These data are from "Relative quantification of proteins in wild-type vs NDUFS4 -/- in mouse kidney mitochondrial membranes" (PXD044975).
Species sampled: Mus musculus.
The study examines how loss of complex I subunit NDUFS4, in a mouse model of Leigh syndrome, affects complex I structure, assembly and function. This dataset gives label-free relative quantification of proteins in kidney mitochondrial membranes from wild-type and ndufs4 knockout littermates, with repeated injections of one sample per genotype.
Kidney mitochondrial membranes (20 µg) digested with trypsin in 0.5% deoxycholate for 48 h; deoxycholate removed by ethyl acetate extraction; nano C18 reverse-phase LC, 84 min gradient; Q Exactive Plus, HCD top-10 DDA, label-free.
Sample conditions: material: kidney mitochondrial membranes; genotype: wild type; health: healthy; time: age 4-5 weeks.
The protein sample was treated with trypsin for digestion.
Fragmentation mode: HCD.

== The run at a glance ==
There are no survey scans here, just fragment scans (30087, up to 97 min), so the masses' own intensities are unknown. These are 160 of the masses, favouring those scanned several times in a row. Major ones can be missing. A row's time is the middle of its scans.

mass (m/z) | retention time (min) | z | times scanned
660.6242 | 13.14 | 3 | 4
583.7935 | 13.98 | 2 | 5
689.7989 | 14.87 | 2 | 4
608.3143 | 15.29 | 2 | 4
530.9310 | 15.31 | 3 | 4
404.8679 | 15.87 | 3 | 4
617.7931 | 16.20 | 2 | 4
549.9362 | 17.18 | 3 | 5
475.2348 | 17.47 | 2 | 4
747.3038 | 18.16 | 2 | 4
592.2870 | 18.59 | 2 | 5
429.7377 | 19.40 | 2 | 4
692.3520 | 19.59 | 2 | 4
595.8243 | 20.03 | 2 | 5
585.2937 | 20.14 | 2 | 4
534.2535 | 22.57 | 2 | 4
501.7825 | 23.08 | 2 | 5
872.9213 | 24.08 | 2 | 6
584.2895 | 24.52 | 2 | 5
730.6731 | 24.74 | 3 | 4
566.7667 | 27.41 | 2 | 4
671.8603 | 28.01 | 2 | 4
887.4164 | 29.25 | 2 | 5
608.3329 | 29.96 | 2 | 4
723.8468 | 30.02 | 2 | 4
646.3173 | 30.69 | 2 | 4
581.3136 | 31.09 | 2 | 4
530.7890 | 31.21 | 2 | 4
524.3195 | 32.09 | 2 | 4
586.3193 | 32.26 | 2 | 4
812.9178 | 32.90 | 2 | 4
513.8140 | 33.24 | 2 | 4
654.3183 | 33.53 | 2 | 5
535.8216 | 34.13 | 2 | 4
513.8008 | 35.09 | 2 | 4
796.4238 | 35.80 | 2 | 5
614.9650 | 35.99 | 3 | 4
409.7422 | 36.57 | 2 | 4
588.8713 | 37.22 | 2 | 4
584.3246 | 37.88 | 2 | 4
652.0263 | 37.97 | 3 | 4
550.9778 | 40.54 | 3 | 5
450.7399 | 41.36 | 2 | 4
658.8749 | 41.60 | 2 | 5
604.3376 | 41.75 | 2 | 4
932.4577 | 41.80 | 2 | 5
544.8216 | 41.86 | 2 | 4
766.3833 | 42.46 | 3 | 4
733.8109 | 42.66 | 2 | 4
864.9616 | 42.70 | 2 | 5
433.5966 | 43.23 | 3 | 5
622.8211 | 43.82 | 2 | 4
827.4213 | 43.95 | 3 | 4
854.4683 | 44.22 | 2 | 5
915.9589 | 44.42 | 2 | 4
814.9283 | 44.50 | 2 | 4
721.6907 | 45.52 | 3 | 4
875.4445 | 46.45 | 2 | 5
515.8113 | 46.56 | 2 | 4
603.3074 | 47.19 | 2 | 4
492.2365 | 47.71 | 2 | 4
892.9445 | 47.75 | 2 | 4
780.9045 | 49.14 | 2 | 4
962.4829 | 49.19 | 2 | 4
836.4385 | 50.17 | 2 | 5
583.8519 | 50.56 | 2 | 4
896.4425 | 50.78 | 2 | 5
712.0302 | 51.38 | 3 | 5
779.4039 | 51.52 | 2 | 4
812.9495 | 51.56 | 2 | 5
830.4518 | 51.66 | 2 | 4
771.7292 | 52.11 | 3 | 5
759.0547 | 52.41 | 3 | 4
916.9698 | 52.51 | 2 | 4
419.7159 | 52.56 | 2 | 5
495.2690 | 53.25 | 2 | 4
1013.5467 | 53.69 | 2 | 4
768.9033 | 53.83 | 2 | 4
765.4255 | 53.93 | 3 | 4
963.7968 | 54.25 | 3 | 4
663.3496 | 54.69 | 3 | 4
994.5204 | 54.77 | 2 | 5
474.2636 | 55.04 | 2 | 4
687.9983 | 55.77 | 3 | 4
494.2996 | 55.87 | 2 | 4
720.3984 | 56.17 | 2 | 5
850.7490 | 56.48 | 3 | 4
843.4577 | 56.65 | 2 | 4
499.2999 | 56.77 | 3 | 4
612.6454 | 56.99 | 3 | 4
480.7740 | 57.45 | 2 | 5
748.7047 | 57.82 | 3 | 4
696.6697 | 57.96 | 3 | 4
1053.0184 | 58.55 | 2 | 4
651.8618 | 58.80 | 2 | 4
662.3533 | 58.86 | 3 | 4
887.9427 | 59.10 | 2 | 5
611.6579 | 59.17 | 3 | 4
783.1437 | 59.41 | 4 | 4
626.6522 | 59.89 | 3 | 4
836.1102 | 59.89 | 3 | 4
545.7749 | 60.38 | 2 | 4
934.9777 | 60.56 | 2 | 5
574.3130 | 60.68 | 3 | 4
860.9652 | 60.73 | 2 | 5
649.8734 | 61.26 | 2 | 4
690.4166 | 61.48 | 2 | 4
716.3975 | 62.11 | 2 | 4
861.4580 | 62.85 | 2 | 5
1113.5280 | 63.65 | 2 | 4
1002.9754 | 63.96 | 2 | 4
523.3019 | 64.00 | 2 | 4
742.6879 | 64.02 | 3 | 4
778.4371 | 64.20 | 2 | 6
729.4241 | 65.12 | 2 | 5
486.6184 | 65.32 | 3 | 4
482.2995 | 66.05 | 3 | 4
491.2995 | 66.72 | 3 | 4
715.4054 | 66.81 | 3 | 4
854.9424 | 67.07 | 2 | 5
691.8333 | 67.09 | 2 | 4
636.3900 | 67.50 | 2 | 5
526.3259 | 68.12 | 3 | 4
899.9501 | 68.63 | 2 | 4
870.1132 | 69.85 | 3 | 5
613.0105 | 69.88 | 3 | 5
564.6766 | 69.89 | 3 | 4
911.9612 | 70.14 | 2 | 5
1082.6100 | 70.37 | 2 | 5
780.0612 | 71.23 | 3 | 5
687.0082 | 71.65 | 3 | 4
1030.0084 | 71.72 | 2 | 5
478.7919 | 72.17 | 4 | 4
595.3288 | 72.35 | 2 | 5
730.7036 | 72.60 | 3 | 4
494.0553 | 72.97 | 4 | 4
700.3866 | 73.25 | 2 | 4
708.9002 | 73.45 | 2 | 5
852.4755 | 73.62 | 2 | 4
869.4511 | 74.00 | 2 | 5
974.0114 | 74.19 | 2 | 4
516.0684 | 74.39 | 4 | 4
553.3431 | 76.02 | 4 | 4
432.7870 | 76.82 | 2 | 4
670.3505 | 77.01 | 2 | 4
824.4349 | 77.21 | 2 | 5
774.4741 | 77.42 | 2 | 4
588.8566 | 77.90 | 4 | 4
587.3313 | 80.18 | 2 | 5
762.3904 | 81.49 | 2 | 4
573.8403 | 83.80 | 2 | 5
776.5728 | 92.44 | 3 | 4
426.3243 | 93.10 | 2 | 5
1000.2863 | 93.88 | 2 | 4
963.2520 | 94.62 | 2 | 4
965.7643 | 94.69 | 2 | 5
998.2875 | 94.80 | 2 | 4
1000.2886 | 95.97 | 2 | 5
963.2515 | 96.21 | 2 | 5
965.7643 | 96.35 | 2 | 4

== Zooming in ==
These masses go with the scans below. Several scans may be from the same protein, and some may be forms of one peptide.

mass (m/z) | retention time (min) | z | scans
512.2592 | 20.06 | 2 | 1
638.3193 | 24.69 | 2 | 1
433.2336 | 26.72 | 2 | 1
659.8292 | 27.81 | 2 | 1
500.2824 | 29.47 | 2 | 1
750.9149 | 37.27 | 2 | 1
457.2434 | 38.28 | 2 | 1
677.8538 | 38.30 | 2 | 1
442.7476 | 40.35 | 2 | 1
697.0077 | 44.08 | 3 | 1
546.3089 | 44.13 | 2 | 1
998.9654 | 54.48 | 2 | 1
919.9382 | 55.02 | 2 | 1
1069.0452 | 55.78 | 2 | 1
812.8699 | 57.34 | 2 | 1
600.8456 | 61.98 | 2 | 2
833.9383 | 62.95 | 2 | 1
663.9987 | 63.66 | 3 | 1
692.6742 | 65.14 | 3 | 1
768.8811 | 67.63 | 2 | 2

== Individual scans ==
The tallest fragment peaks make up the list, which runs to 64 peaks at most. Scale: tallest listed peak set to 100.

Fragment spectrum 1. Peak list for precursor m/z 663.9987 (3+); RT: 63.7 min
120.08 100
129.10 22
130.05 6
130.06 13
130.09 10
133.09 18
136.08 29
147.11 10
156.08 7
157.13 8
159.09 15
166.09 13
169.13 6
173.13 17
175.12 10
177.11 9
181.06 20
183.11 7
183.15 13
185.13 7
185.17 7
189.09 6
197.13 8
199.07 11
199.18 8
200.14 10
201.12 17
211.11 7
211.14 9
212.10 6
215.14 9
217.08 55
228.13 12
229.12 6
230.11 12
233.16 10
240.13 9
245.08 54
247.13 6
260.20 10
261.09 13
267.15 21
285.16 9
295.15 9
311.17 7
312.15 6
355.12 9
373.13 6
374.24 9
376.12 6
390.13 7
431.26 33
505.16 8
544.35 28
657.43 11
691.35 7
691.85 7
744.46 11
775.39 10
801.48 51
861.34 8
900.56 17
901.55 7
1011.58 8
Assigned peaks: 129.10 = y1-H2O; 130.09 = y1-NH3; 147.11 = y1; 217.08 = a2; 245.08 = b2; 260.20 = y2; 285.16 = int. QVG; 355.12 = int. EEN-H2O; 373.13 = int. EEN; 374.24 = y3; 376.12 = b3; 390.13 = int. EME; 431.26 = y4; 505.16 = b4; 544.35 = y5; 657.43 = y6; 744.46 = y7; 801.48 = y8; 861.34 = b7; 900.56 = y9; 1011.58 = y10-NH3
What it could be:
1. DEMEENLTQVGSILGNLK (0.99)
From: Synaptosomal-associated protein 23 (Snap23, O09044)

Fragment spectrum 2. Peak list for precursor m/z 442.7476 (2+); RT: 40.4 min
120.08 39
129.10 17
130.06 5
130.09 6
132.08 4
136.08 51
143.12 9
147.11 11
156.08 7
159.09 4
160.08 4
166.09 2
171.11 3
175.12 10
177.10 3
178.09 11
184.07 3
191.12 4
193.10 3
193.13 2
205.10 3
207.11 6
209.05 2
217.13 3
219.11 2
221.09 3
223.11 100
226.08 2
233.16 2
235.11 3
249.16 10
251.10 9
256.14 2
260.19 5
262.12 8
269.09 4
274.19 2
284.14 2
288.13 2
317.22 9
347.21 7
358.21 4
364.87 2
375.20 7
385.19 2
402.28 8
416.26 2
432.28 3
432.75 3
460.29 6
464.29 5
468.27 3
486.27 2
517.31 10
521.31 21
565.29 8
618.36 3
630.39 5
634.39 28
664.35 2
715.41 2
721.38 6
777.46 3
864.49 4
Assigned peaks: 120.08 = immonium F; 129.10 = y1-H2O; 130.09 = y1-NH3; 136.08 = immonium Y; 143.12 = int. LG-CO; 147.11 = y1; 171.11 = int. LG; 177.10 = int. GF-CO; 205.10 = int. GF; 223.11 = a2; 251.10 = b2; 260.19 = y2; 262.12 = int. GFG; 317.22 = y3; 375.20 = int. LGFG; 464.29 = y4; 521.31 = y5; 634.39 = y6
What it could be:
1. SYLGFGLK (0.99)
From: Ectonucleoside triphosphate diphosphohydrolase 5 (Entpd5, Q9WUZ9)

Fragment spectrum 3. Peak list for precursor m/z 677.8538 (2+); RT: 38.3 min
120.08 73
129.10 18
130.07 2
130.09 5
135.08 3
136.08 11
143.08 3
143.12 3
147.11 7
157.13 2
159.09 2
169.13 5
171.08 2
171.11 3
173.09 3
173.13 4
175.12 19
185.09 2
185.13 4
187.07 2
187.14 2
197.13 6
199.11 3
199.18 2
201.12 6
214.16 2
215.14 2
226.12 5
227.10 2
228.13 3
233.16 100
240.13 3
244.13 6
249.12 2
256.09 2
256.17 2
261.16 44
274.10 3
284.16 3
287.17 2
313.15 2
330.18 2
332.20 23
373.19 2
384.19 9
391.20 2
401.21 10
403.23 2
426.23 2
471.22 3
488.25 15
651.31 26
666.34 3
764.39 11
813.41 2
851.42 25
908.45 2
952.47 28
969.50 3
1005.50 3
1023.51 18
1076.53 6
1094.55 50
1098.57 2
Assigned peaks: 120.08 = immonium F; 136.08 = immonium Y; 143.08 = int. AA; 157.13 = int. IA-CO; 173.09 = int. AT; 173.13 = int. SL-CO; 175.12 = y1; 185.09 = int. SP; 185.13 = int. IA; 199.11 = int. PE-CO; 201.12 = int. SL; 226.12 = int. AAT-H2O; 227.10 = int. PE; 233.16 = a2; 244.13 = int. AAT; 256.17 = int. IAA; 261.16 = b2; 332.20 = b3; 384.19 = y3-NH3; 401.21 = y3; 403.23 = b4; 471.22 = y4-NH3; 488.25 = y4; 651.31 = y5; 764.39 = y6; 851.42 = y7; 952.47 = y8; 1005.50 = y9-H2O; 1023.51 = y9; 1076.53 = y10-H2O; 1094.55 = y10
What it could be:
1. FIAATSLYSPER (0.99)
From: D-beta-hydroxybutyrate dehydrogenase, mitochondrial (Bdh1, Q80XN0)

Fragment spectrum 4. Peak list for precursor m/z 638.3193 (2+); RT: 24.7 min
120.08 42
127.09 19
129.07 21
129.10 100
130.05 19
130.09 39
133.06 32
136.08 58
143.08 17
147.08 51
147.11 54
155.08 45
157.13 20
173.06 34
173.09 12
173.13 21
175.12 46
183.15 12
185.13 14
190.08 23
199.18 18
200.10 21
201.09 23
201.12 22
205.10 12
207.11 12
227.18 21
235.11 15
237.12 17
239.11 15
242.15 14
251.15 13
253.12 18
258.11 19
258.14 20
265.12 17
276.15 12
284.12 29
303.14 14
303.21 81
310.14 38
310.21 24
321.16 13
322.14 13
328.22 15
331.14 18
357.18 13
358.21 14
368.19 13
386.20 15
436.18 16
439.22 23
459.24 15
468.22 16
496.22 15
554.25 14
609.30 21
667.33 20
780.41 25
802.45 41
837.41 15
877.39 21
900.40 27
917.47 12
Assigned peaks: 129.10 = y1-H2O; 130.09 = y1-NH3; 136.08 = immonium Y; 143.08 = b2; 147.11 = y1; 258.11 = b3; 258.14 = y2-H2O; 276.15 = y2; 439.22 = y3; 459.24 = y7(2+); 468.22 = a5; 496.22 = b5; 554.25 = y4; 609.30 = b6; 667.33 = y5; 780.41 = y6; 837.41 = b8; 917.47 = y7
What it could be:
1. AADTHLIDYEK (0.90)
From: Ectonucleoside triphosphate diphosphohydrolase 5 (Entpd5, Q9WUZ9)

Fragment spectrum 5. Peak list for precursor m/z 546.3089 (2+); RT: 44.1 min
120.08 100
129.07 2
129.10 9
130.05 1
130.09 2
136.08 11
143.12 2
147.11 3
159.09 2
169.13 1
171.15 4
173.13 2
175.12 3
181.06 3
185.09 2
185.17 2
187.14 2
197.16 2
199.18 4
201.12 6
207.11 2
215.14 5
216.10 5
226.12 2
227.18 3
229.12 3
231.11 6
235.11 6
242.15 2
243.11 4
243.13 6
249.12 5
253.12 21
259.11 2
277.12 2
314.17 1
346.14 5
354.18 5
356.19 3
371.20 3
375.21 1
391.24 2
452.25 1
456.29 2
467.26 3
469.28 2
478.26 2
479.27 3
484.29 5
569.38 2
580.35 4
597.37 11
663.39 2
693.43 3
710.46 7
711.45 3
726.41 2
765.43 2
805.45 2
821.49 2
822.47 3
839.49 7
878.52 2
Assigned peaks: 120.08 = immonium F; 199.18 = int. LL-CO; 215.14 = int. LE-CO; 226.12 = b2-NH3; 227.18 = int. LL; 235.11 = y2-H2O; 242.15 = int. QL; 243.11 = int. NQ; 243.13 = int. LE; 249.12 = int. EF-CO; 253.12 = y2; 259.11 = int. EF-H2O; 277.12 = int. EF; 354.18 = b3-NH3; 356.19 = int. NQL; 371.20 = b3; 456.29 = a4; 467.26 = b4-NH3; 484.29 = b4; 569.38 = a5; 580.35 = b5-NH3; 597.37 = b5; 693.43 = b6-NH3; 710.46 = b6; 821.49 = b7-H2O; 822.47 = b7-NH3; 839.49 = b7
What it could be:
1. KNQLLLEFS (0.99)
From: Protein NipSnap homolog 2 (Nipsnap2, O55126)

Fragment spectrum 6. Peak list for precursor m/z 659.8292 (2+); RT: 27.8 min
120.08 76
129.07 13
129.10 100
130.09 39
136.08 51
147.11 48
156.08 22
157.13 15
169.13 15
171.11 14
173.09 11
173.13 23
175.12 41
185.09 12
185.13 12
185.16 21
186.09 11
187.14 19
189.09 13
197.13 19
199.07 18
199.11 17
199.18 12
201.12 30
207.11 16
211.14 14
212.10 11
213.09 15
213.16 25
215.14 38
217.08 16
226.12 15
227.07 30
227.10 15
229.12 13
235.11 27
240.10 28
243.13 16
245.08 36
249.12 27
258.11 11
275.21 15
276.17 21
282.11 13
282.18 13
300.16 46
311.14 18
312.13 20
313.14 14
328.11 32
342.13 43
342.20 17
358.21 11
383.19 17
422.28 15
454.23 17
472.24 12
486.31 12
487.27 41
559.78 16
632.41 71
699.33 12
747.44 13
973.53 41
Assigned peaks: 120.08 = immonium F; 129.10 = y1-H2O; 130.09 = y1-NH3; 147.11 = y1; 217.08 = a2; 227.07 = b2-H2O; 245.08 = b2; 275.21 = y2; 328.11 = b3-H2O; 342.13 = int. PED; 358.21 = int. PLF; 422.28 = y3; 486.31 = int. PLFK; 487.27 = y8(2+); 632.41 = y5; 699.33 = int. PEDPLF; 747.44 = y6; 973.53 = y8
What it could be:
1. EDTPEDPLFKK (0.99)
From: Dehydrogenase/reductase SDR family member 1 (Dhrs1, Q99L04)

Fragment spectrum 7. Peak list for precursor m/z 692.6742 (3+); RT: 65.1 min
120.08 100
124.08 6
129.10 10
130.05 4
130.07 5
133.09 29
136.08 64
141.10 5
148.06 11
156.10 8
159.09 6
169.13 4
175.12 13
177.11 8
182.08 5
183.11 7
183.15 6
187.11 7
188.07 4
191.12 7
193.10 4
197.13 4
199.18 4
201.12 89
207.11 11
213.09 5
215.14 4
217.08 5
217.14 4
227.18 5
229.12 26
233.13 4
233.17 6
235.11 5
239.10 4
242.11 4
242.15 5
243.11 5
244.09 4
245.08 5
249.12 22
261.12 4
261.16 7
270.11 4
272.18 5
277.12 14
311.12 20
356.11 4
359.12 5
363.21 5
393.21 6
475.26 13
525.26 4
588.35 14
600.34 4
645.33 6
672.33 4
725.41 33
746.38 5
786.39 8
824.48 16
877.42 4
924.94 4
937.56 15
Assigned peaks: 120.08 = immonium F; 175.12 = y1; 201.12 = a2; 217.08 = int. ED-CO; 229.12 = b2; 233.17 = int. IF-CO; 244.09 = int. EN; 245.08 = int. ED; 249.12 = int. FE-CO; 261.16 = int. IF; 277.12 = int. FE; 359.12 = int. DEN; 363.21 = y6(2+); 475.26 = y4; 588.35 = y5; 725.41 = y6; 786.39 = y13(2+); 824.48 = y7; 937.56 = y8
What it could be:
1. DIFEEDENFLVHLSNVR (0.99)
From: Sodium/calcium exchanger 1 (Slc8a1, P70414)

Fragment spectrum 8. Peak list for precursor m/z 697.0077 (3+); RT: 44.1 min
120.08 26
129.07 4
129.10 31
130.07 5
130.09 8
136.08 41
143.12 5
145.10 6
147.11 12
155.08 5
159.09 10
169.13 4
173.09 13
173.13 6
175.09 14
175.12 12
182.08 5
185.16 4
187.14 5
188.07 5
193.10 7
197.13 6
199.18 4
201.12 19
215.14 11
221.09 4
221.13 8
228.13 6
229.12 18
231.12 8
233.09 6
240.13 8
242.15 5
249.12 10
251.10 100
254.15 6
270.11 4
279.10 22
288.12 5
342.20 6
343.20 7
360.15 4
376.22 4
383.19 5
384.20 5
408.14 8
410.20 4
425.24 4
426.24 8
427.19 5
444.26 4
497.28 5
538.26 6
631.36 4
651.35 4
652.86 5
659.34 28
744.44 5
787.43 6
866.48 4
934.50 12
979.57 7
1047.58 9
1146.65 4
Assigned peaks: 120.08 = immonium F; 129.10 = y1-H2O; 130.09 = y1-NH3; 136.08 = immonium Y; 147.11 = y1; 155.08 = int. PG; 173.13 = int. TV-CO; 201.12 = int. TV; 221.13 = int. FT-CO; 249.12 = int. FT; 251.10 = a2; 270.11 = int. TEG-H2O; 279.10 = b2; 288.12 = int. TEG; 376.22 = y3; 408.14 = b3; 652.86 = y12(2+); 659.34 = y6; 787.43 = y7; 934.50 = y8; 1047.58 = y9; 1146.65 = y10
What it could be:
1. DYEFTEGTVIFKPGETQK (0.99)
From: Sodium/calcium exchanger 1 (Slc8a1, P70414)

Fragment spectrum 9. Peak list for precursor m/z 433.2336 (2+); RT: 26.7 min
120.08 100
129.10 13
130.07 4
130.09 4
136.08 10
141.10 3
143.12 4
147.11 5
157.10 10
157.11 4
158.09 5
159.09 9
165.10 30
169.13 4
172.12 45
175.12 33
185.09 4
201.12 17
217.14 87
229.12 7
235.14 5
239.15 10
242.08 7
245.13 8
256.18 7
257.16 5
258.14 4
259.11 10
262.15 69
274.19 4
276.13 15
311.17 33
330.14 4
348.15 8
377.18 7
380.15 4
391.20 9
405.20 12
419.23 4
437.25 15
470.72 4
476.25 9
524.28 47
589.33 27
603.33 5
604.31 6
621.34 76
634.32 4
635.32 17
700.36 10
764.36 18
Assigned peaks: 136.08 = immonium Y; 157.11 = y1-H2O; 158.09 = y1-NH3; 175.12 = y1; 217.14 = a2; 245.13 = b2; 256.18 = y2-H2O; 257.16 = y2-NH3; 274.19 = y2; 311.17 = y5(2+); 330.14 = int. PSY-H2O; 348.15 = int. PSY; 437.25 = y3; 524.28 = y4; 603.33 = y5-H2O; 604.31 = y5-NH3; 621.34 = y5
What it could be:
1. MLPSYVR (0.99)
From: Hexokinase-1 (Hk1, P17710)

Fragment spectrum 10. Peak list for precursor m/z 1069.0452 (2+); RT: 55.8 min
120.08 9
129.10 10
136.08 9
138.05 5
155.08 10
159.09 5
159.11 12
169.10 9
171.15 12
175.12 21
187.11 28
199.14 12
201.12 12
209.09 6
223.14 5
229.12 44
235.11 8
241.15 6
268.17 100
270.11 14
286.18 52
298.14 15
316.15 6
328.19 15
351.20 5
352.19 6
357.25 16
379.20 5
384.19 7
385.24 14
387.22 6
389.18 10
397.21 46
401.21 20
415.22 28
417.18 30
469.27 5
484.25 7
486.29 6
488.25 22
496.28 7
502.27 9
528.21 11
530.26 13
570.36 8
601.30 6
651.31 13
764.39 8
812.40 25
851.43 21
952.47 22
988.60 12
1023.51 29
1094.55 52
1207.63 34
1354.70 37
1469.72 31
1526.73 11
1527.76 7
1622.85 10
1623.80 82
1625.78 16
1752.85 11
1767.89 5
Compared with scan 3, this peptide measures about 782.38 Da heavier. The peaks in common include that scan's y3, y4, y5, y6, y7, y8, y9 and y10.
Assigned peaks: 120.08 = immonium F; 136.08 = immonium Y; 155.08 = int. PG; 159.11 = a2; 169.10 = b2-H2O; 171.15 = int. VV-CO; 175.12 = y1; 187.11 = b2; 199.14 = int. VV; 201.12 = int. SL; 229.12 = int. VE; 268.17 = b3-H2O; 270.11 = int. PGN(deam); 286.18 = b3; 328.19 = int. VVE; 357.25 = a4; 384.19 = y3-NH3; 385.24 = b4; 401.21 = y3; 415.22 = int. SVVE; 417.18 = int. PGN(deam)F; 488.25 = y4; 496.28 = b5-H2O; 530.26 = int. PGN(deam)FI; 601.30 = int. PGN(deam)FIA; 651.31 = y5; 764.39 = y6; 812.40 = y15(2+); 851.43 = y7; 952.47 = y8; 1023.51 = y9; 1094.55 = y10; 1207.63 = y11; 1354.70 = y12; 1469.72 = y13; 1526.73 = y14; 1623.80 = y15; 1752.85 = y16
What it could be:
1. VSVVEPGN(deam)FIAATSLYSPER (0.99)
From: D-beta-hydroxybutyrate dehydrogenase, mitochondrial (Bdh1, Q80XN0)

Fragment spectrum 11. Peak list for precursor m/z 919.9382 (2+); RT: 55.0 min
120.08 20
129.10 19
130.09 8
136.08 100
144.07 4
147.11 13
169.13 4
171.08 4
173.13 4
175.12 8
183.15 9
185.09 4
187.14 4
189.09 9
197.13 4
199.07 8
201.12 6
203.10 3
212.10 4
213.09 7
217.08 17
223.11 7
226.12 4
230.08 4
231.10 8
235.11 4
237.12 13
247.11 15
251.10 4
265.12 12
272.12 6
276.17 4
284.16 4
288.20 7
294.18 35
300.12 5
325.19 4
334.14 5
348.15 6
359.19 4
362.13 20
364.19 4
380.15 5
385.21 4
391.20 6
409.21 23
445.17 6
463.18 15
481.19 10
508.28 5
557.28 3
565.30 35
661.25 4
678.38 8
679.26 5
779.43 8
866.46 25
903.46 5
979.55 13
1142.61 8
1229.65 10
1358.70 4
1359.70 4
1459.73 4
Assigned peaks: 120.08 = immonium F; 129.10 = y1-H2O; 130.09 = y1-NH3; 136.08 = immonium Y; 147.11 = y1; 173.13 = int. IS-CO; 189.09 = a2; 199.07 = b2-H2O; 201.12 = int. IS; 203.10 = int. TE-CO; 213.09 = int. TE-H2O; 217.08 = b2; 223.11 = int. SY-CO; 231.10 = int. TE; 237.12 = int. TY-CO; 247.11 = int. TY-H2O; 251.10 = int. SY; 265.12 = int. TY; 272.12 = int. GVD; 276.17 = y2-H2O; 294.18 = y2; 359.19 = int. STIG; 362.13 = b3-H2O; 364.19 = int. SYI; 380.15 = b3; 385.21 = int. IGVD; 391.20 = y3-H2O; 409.21 = y3; 463.18 = b4-H2O; 481.19 = b4; 508.28 = y4; 565.30 = y5; 678.38 = y6; 679.26 = b6-H2O; 779.43 = y7; 866.46 = y8; 979.55 = y9; 1142.61 = y10; 1229.65 = y11; 1358.70 = y12; 1359.70 = y12 isotope; 1459.73 = y13
What it could be:
1. DTYTESYISTIGVDFK (0.99)
From: Ras-related protein Rab-1A (Rab1a, P62821) (or a close relative)

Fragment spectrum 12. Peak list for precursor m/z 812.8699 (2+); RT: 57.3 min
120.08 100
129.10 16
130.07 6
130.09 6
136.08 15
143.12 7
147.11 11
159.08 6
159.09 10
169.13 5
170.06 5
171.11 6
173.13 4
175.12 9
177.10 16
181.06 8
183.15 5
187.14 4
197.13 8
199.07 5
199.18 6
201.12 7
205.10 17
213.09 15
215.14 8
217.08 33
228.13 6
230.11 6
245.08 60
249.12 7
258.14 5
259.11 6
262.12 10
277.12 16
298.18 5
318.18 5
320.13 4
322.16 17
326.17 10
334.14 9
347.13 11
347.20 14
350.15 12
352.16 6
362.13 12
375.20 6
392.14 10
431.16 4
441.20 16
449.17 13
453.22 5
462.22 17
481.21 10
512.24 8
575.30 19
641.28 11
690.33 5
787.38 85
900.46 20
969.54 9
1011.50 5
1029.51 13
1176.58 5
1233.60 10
Assigned peaks: 120.08 = immonium F; 129.10 = y1-H2O; 130.09 = y1-NH3; 147.11 = y1; 177.10 = int. FG-CO; 205.10 = int. FG; 213.09 = int. PD; 217.08 = a2; 245.08 = b2; 249.12 = int. EF-CO; 258.14 = y2-H2O; 259.11 = int. EF-H2O; 277.12 = int. EF; 326.17 = int. IPD; 334.14 = int. EFG; 352.16 = int. FGF; 392.14 = b3; 431.16 = b4-H2O; 441.20 = int. PDID; 449.17 = b4; 462.22 = y4; 481.21 = int. EFGF; 512.24 = int. PDIDA; 575.30 = y5; 641.28 = int. PDIDAE; 690.33 = y6; 787.38 = y7; 900.46 = y8; 1011.50 = y9-H2O; 1029.51 = y9; 1176.58 = y10; 1233.60 = y11
What it could be:
1. DEFGFEIPDIDAEK (0.99)
From: Acyl carrier protein, mitochondrial (Ndufab1, Q9CR21)

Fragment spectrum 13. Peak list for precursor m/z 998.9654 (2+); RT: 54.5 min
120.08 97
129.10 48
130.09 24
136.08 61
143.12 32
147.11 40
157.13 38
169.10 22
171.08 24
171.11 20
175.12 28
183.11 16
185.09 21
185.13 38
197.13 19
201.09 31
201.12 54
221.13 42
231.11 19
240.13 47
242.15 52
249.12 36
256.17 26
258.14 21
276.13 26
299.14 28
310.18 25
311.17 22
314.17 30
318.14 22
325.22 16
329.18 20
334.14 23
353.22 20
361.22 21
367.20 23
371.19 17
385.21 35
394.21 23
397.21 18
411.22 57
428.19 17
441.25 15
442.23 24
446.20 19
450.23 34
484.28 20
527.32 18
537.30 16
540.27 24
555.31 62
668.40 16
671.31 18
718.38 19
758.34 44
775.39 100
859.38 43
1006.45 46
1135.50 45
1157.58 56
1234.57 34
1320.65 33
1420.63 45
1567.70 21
Assigned peaks: 120.08 = immonium F; 129.10 = y1-H2O; 130.09 = y1-NH3; 136.08 = immonium Y; 147.11 = y1; 240.13 = int. GIS-H2O; 242.15 = b3; 258.14 = int. GIS; 310.18 = y2; 311.17 = b4-H2O; 329.18 = b4; 334.14 = int. FGE; 411.22 = y3; 540.27 = y4; 671.31 = y5; 758.34 = y6; 859.38 = y7; 1006.45 = y8; 1135.50 = y9; 1234.57 = y10; 1420.63 = y12; 1567.70 = y13
What it could be:
1. AGISTFGEVEFTSMETYK (0.99)
From: D-beta-hydroxybutyrate dehydrogenase, mitochondrial (Bdh1, Q80XN0)

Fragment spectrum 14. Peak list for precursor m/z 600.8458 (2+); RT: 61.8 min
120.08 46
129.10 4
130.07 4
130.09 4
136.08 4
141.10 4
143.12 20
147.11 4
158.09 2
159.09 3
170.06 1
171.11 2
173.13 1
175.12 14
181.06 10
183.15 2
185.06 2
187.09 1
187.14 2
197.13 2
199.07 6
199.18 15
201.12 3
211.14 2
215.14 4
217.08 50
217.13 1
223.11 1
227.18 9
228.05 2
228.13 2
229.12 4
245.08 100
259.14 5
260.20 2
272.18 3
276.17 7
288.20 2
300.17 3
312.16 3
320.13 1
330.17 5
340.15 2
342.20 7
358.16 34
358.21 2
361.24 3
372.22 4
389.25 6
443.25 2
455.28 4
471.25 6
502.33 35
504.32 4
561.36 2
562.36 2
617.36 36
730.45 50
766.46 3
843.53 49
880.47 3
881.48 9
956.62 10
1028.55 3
Assigned peaks: 158.09 = y1-NH3; 175.12 = y1; 187.14 = int. LT-CO; 197.13 = int. LT-H2O; 199.18 = int. IL-CO; 201.12 = int. ID-CO; 215.14 = int. LT; 217.08 = a2; 227.18 = int. IL; 229.12 = int. ID; 245.08 = b2; 259.14 = y2-NH3; 276.17 = y2; 330.17 = a3; 340.15 = b3-H2O; 342.20 = int. LID; 358.16 = b3; 372.22 = y3-NH3; 389.25 = y3; 443.25 = a4; 455.28 = int. ILID; 471.25 = b4; 502.33 = y4; 617.36 = y5; 730.45 = y6; 843.53 = y7; 956.62 = y8
What it could be:
1. DEILIDILTR (0.99)
From: Hexokinase-1 (Hk1, P17710)

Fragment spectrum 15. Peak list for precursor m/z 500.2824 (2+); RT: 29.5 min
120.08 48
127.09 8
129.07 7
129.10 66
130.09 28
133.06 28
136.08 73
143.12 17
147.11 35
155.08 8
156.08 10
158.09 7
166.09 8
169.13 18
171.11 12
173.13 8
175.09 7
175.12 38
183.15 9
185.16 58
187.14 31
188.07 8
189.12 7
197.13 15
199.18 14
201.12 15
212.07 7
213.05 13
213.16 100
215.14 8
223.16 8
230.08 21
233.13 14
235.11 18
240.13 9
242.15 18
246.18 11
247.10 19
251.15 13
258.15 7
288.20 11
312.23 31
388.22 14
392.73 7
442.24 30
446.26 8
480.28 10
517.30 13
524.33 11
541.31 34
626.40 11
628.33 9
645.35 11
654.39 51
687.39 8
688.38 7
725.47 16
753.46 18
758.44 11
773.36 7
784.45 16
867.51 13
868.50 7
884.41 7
Assigned peaks: 133.06 = y1; 230.08 = y2-NH3; 247.10 = y2; 442.24 = b4; 541.31 = b5; 626.40 = a6; 654.39 = b6; 725.47 = a7; 753.46 = b7; 867.51 = b8
What it could be:
1. GRLDVLVNN (0.98)
From: Dehydrogenase/reductase SDR family member 1 (Dhrs1, Q99L04)

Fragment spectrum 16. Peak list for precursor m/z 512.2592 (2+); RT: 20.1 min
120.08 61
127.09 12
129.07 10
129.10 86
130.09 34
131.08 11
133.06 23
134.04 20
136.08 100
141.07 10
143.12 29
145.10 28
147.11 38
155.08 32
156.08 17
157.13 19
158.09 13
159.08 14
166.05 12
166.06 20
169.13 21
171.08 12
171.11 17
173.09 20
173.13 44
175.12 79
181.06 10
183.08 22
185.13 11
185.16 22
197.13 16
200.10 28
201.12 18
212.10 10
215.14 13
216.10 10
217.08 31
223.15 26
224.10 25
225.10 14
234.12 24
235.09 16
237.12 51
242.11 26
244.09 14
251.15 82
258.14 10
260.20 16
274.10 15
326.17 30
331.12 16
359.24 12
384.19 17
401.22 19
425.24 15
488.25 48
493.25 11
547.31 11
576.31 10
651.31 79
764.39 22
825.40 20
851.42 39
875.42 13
Relative to scan 3, this peptide measures about 331.19 Da lighter. The peaks in common include that scan's y1, y3, y4, y5, y6 and y7.
Assigned peaks: 136.08 = immonium Y; 145.10 = a2; 155.08 = b2-H2O; 158.09 = y1-NH3; 173.09 = b2; 175.12 = y1; 242.11 = b3-H2O; 384.19 = y3-NH3; 401.22 = y3; 488.25 = y4; 651.31 = y5; 764.39 = y6; 851.42 = y7
What it could be:
1. ATSLYSPER (0.99)
From: D-beta-hydroxybutyrate dehydrogenase, mitochondrial (Bdh1, Q80XN0)

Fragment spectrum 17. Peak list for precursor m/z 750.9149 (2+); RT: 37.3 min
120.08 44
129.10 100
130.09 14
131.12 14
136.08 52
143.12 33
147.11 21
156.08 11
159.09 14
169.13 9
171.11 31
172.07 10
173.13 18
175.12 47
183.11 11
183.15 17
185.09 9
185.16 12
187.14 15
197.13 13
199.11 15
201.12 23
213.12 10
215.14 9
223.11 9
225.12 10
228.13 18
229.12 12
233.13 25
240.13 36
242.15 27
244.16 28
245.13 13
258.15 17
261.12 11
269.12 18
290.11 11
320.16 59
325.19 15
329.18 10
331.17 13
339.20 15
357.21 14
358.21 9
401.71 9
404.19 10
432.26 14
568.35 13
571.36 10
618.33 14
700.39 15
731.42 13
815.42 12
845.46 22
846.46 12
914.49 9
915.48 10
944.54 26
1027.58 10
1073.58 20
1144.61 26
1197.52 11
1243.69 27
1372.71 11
Assigned peaks: 159.09 = immonium W; 175.12 = y1; 240.13 = b2-H2O; 258.15 = b2; 339.20 = b3-H2O; 357.21 = b3; 358.21 = y3-NH3; 432.26 = y4; 618.33 = y5; 731.42 = y6; 845.46 = y7; 944.54 = y8; 1073.58 = y9; 1144.61 = y10; 1243.69 = y11; 1372.71 = y12
What it could be:
1. KEVAEVNLWGTVR (0.99)
From: D-beta-hydroxybutyrate dehydrogenase, mitochondrial (Bdh1, Q80XN0)

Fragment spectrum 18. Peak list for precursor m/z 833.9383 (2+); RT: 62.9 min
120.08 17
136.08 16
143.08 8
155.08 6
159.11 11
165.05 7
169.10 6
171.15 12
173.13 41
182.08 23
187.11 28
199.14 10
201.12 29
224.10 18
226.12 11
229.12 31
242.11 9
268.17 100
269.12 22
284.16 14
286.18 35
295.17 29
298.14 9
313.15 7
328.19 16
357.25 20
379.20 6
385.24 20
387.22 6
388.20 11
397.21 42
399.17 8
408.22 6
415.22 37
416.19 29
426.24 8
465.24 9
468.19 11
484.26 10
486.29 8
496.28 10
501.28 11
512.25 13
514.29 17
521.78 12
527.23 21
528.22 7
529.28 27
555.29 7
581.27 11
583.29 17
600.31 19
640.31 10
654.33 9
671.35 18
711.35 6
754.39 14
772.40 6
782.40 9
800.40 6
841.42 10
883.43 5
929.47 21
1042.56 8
Compared with scan 10, the neutral mass is about 470.21 Da lighter. Recurring here: that scan's b2, b3 and b4.
Assigned peaks: 120.08 = immonium F; 136.08 = immonium Y; 159.11 = a2; 169.10 = b2-H2O; 182.08 = y1; 187.11 = b2; 268.17 = b3-H2O; 269.12 = int. PGN; 286.18 = b3; 295.17 = y2; 328.19 = int. VVE; 357.25 = a4; 385.24 = b4; 415.22 = int. SVVE; 416.19 = int. PGNF; 465.24 = y4-H2O; 486.29 = a5; 496.28 = b5-H2O; 514.29 = b5; 529.28 = int. PGNFI; 600.31 = int. PGNFIA; 782.40 = b8; 929.47 = b9; 1042.56 = b10
What it could be:
1. VSVVEPGNFIAATSLY (0.99)
From: D-beta-hydroxybutyrate dehydrogenase, mitochondrial (Bdh1, Q80XN0)

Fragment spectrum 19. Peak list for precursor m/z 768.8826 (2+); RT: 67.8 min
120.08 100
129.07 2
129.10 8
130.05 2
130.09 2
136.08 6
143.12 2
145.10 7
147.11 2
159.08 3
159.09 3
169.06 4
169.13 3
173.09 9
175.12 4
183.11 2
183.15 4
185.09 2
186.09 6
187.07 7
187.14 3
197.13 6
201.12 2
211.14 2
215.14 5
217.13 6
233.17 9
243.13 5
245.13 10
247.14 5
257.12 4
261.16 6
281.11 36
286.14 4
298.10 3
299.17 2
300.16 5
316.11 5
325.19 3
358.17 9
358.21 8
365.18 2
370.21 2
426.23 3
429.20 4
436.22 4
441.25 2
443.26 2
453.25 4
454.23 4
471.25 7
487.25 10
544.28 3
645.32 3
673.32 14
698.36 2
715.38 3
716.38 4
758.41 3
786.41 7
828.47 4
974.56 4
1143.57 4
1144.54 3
Assigned peaks: 120.08 = immonium F; 129.07 = int. AG; 145.10 = a2; 159.08 = int. EG-CO; 169.06 = int. EG-H2O; 173.09 = b2; 183.15 = int. LP-CO; 186.09 = int. GQ; 187.07 = int. EG; 211.14 = int. LP; 215.14 = int. LE-CO; 217.13 = int. PF-CO; 233.17 = int. FL-CO; 243.13 = int. LE; 245.13 = int. PF; 257.12 = int. AGQ; 261.16 = int. FL; 281.11 = y2; 298.10 = int. EGE-H2O; 299.17 = int. GQL; 300.16 = int. LEG; 316.11 = int. EGE; 358.17 = b4; 370.21 = int. AGQL; 429.20 = int. LEGE; 443.26 = a5; 453.25 = b5-H2O; 454.23 = b5-NH3; 471.25 = b5; 487.25 = int. PFLE; 544.28 = int. PFLEG; 673.32 = int. PFLEGE; 715.38 = b7; 828.47 = b8; 1143.57 = b11
What it could be:
1. TAGQLPFLEGEIFD (0.99)
From: Ectonucleoside triphosphate diphosphohydrolase 5 (Entpd5, Q9WUZ9)

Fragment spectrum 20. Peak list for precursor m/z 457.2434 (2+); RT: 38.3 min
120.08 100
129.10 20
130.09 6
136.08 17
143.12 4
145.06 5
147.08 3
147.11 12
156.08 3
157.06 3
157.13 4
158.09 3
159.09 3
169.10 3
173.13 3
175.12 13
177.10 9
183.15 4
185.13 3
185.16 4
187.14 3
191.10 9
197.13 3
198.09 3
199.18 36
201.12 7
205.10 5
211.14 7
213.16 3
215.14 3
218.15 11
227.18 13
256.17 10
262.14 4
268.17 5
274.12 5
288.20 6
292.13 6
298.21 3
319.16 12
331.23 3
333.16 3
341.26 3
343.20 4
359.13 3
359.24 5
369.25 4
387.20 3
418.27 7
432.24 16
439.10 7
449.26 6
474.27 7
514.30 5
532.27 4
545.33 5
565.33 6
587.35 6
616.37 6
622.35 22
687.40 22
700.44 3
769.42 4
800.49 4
Assigned peaks: 120.08 = immonium F; 129.10 = y1-H2O; 130.09 = y1-NH3; 145.06 = b2; 147.11 = y1; 201.12 = y2-NH3; 218.15 = y2; 274.12 = b3-H2O; 292.13 = b3; 331.23 = y3; 418.27 = y4; 565.33 = y5; 622.35 = y6; 769.42 = y7
What it could be:
1. SGFGFSLAK (0.99)
From: D-beta-hydroxybutyrate dehydrogenase, mitochondrial (Bdh1, Q80XN0)

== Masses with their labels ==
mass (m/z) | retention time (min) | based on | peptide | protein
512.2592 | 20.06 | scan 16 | ATSLYSPER | Bdh1
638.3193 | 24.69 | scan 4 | AADTHLIDYEK | Entpd5
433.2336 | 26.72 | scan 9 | MLPSYVR | Hk1
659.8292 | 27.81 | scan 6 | EDTPEDPLFKK | Dhrs1
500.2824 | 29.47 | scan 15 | GRLDVLVNN | Dhrs1
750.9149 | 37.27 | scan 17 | KEVAEVNLWGTVR | Bdh1
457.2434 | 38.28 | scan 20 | SGFGFSLAK | Bdh1
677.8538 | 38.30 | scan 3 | FIAATSLYSPER | Bdh1
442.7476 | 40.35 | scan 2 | SYLGFGLK | Entpd5
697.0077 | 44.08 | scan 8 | DYEFTEGTVIFKPGETQK | Slc8a1
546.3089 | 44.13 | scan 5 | KNQLLLEFS | Nipsnap2
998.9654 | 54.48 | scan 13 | AGISTFGEVEFTSMETYK | Bdh1
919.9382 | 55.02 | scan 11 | DTYTESYISTIGVDFK | Rab1a (or a close relative)
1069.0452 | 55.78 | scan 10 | VSVVEPGN(deam)FIAATSLYSPER | Bdh1
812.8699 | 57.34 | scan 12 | DEFGFEIPDIDAEK | Ndufab1
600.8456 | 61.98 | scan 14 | DEILIDILTR | Hk1
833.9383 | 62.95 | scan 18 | VSVVEPGNFIAATSLY | Bdh1
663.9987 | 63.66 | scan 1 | DEMEENLTQVGSILGNLK | Snap23
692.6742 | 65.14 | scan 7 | DIFEEDENFLVHLSNVR | Slc8a1
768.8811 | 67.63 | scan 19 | TAGQLPFLEGEIFD | Entpd5

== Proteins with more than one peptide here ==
- Scans 2, 4 and 19: 3 peptides of Ectonucleoside triphosphate diphosphohydrolase 5 (Entpd5, Q9WUZ9). These scans cover residues 70-83, 240-247 and 335-345 of its 427 residues.
- Scans 3, 10, 13, 16, 17, 18 and 20: 7 peptides of D-beta-hydroxybutyrate dehydrogenase, mitochondrial (Bdh1, Q80XN0). These scans cover residues 65-73, 145-174 and 233-252 of its 343 residues.
- Scans 6 and 15: 2 peptides of Dehydrogenase/reductase SDR family member 1 (Dhrs1, Q99L04). These scans cover residues 84-92 and 208-218 of its 313 residues.
- Scans 7 and 8: 2 peptides of Sodium/calcium exchanger 1 (Slc8a1, P70414). These scans cover residues 453-470 and 480-496 of its 970 residues.
- Scans 9 and 14: 2 peptides of Hexokinase-1 (Hk1, P17710). These scans cover residues 89-98 and 567-573 of its 974 residues.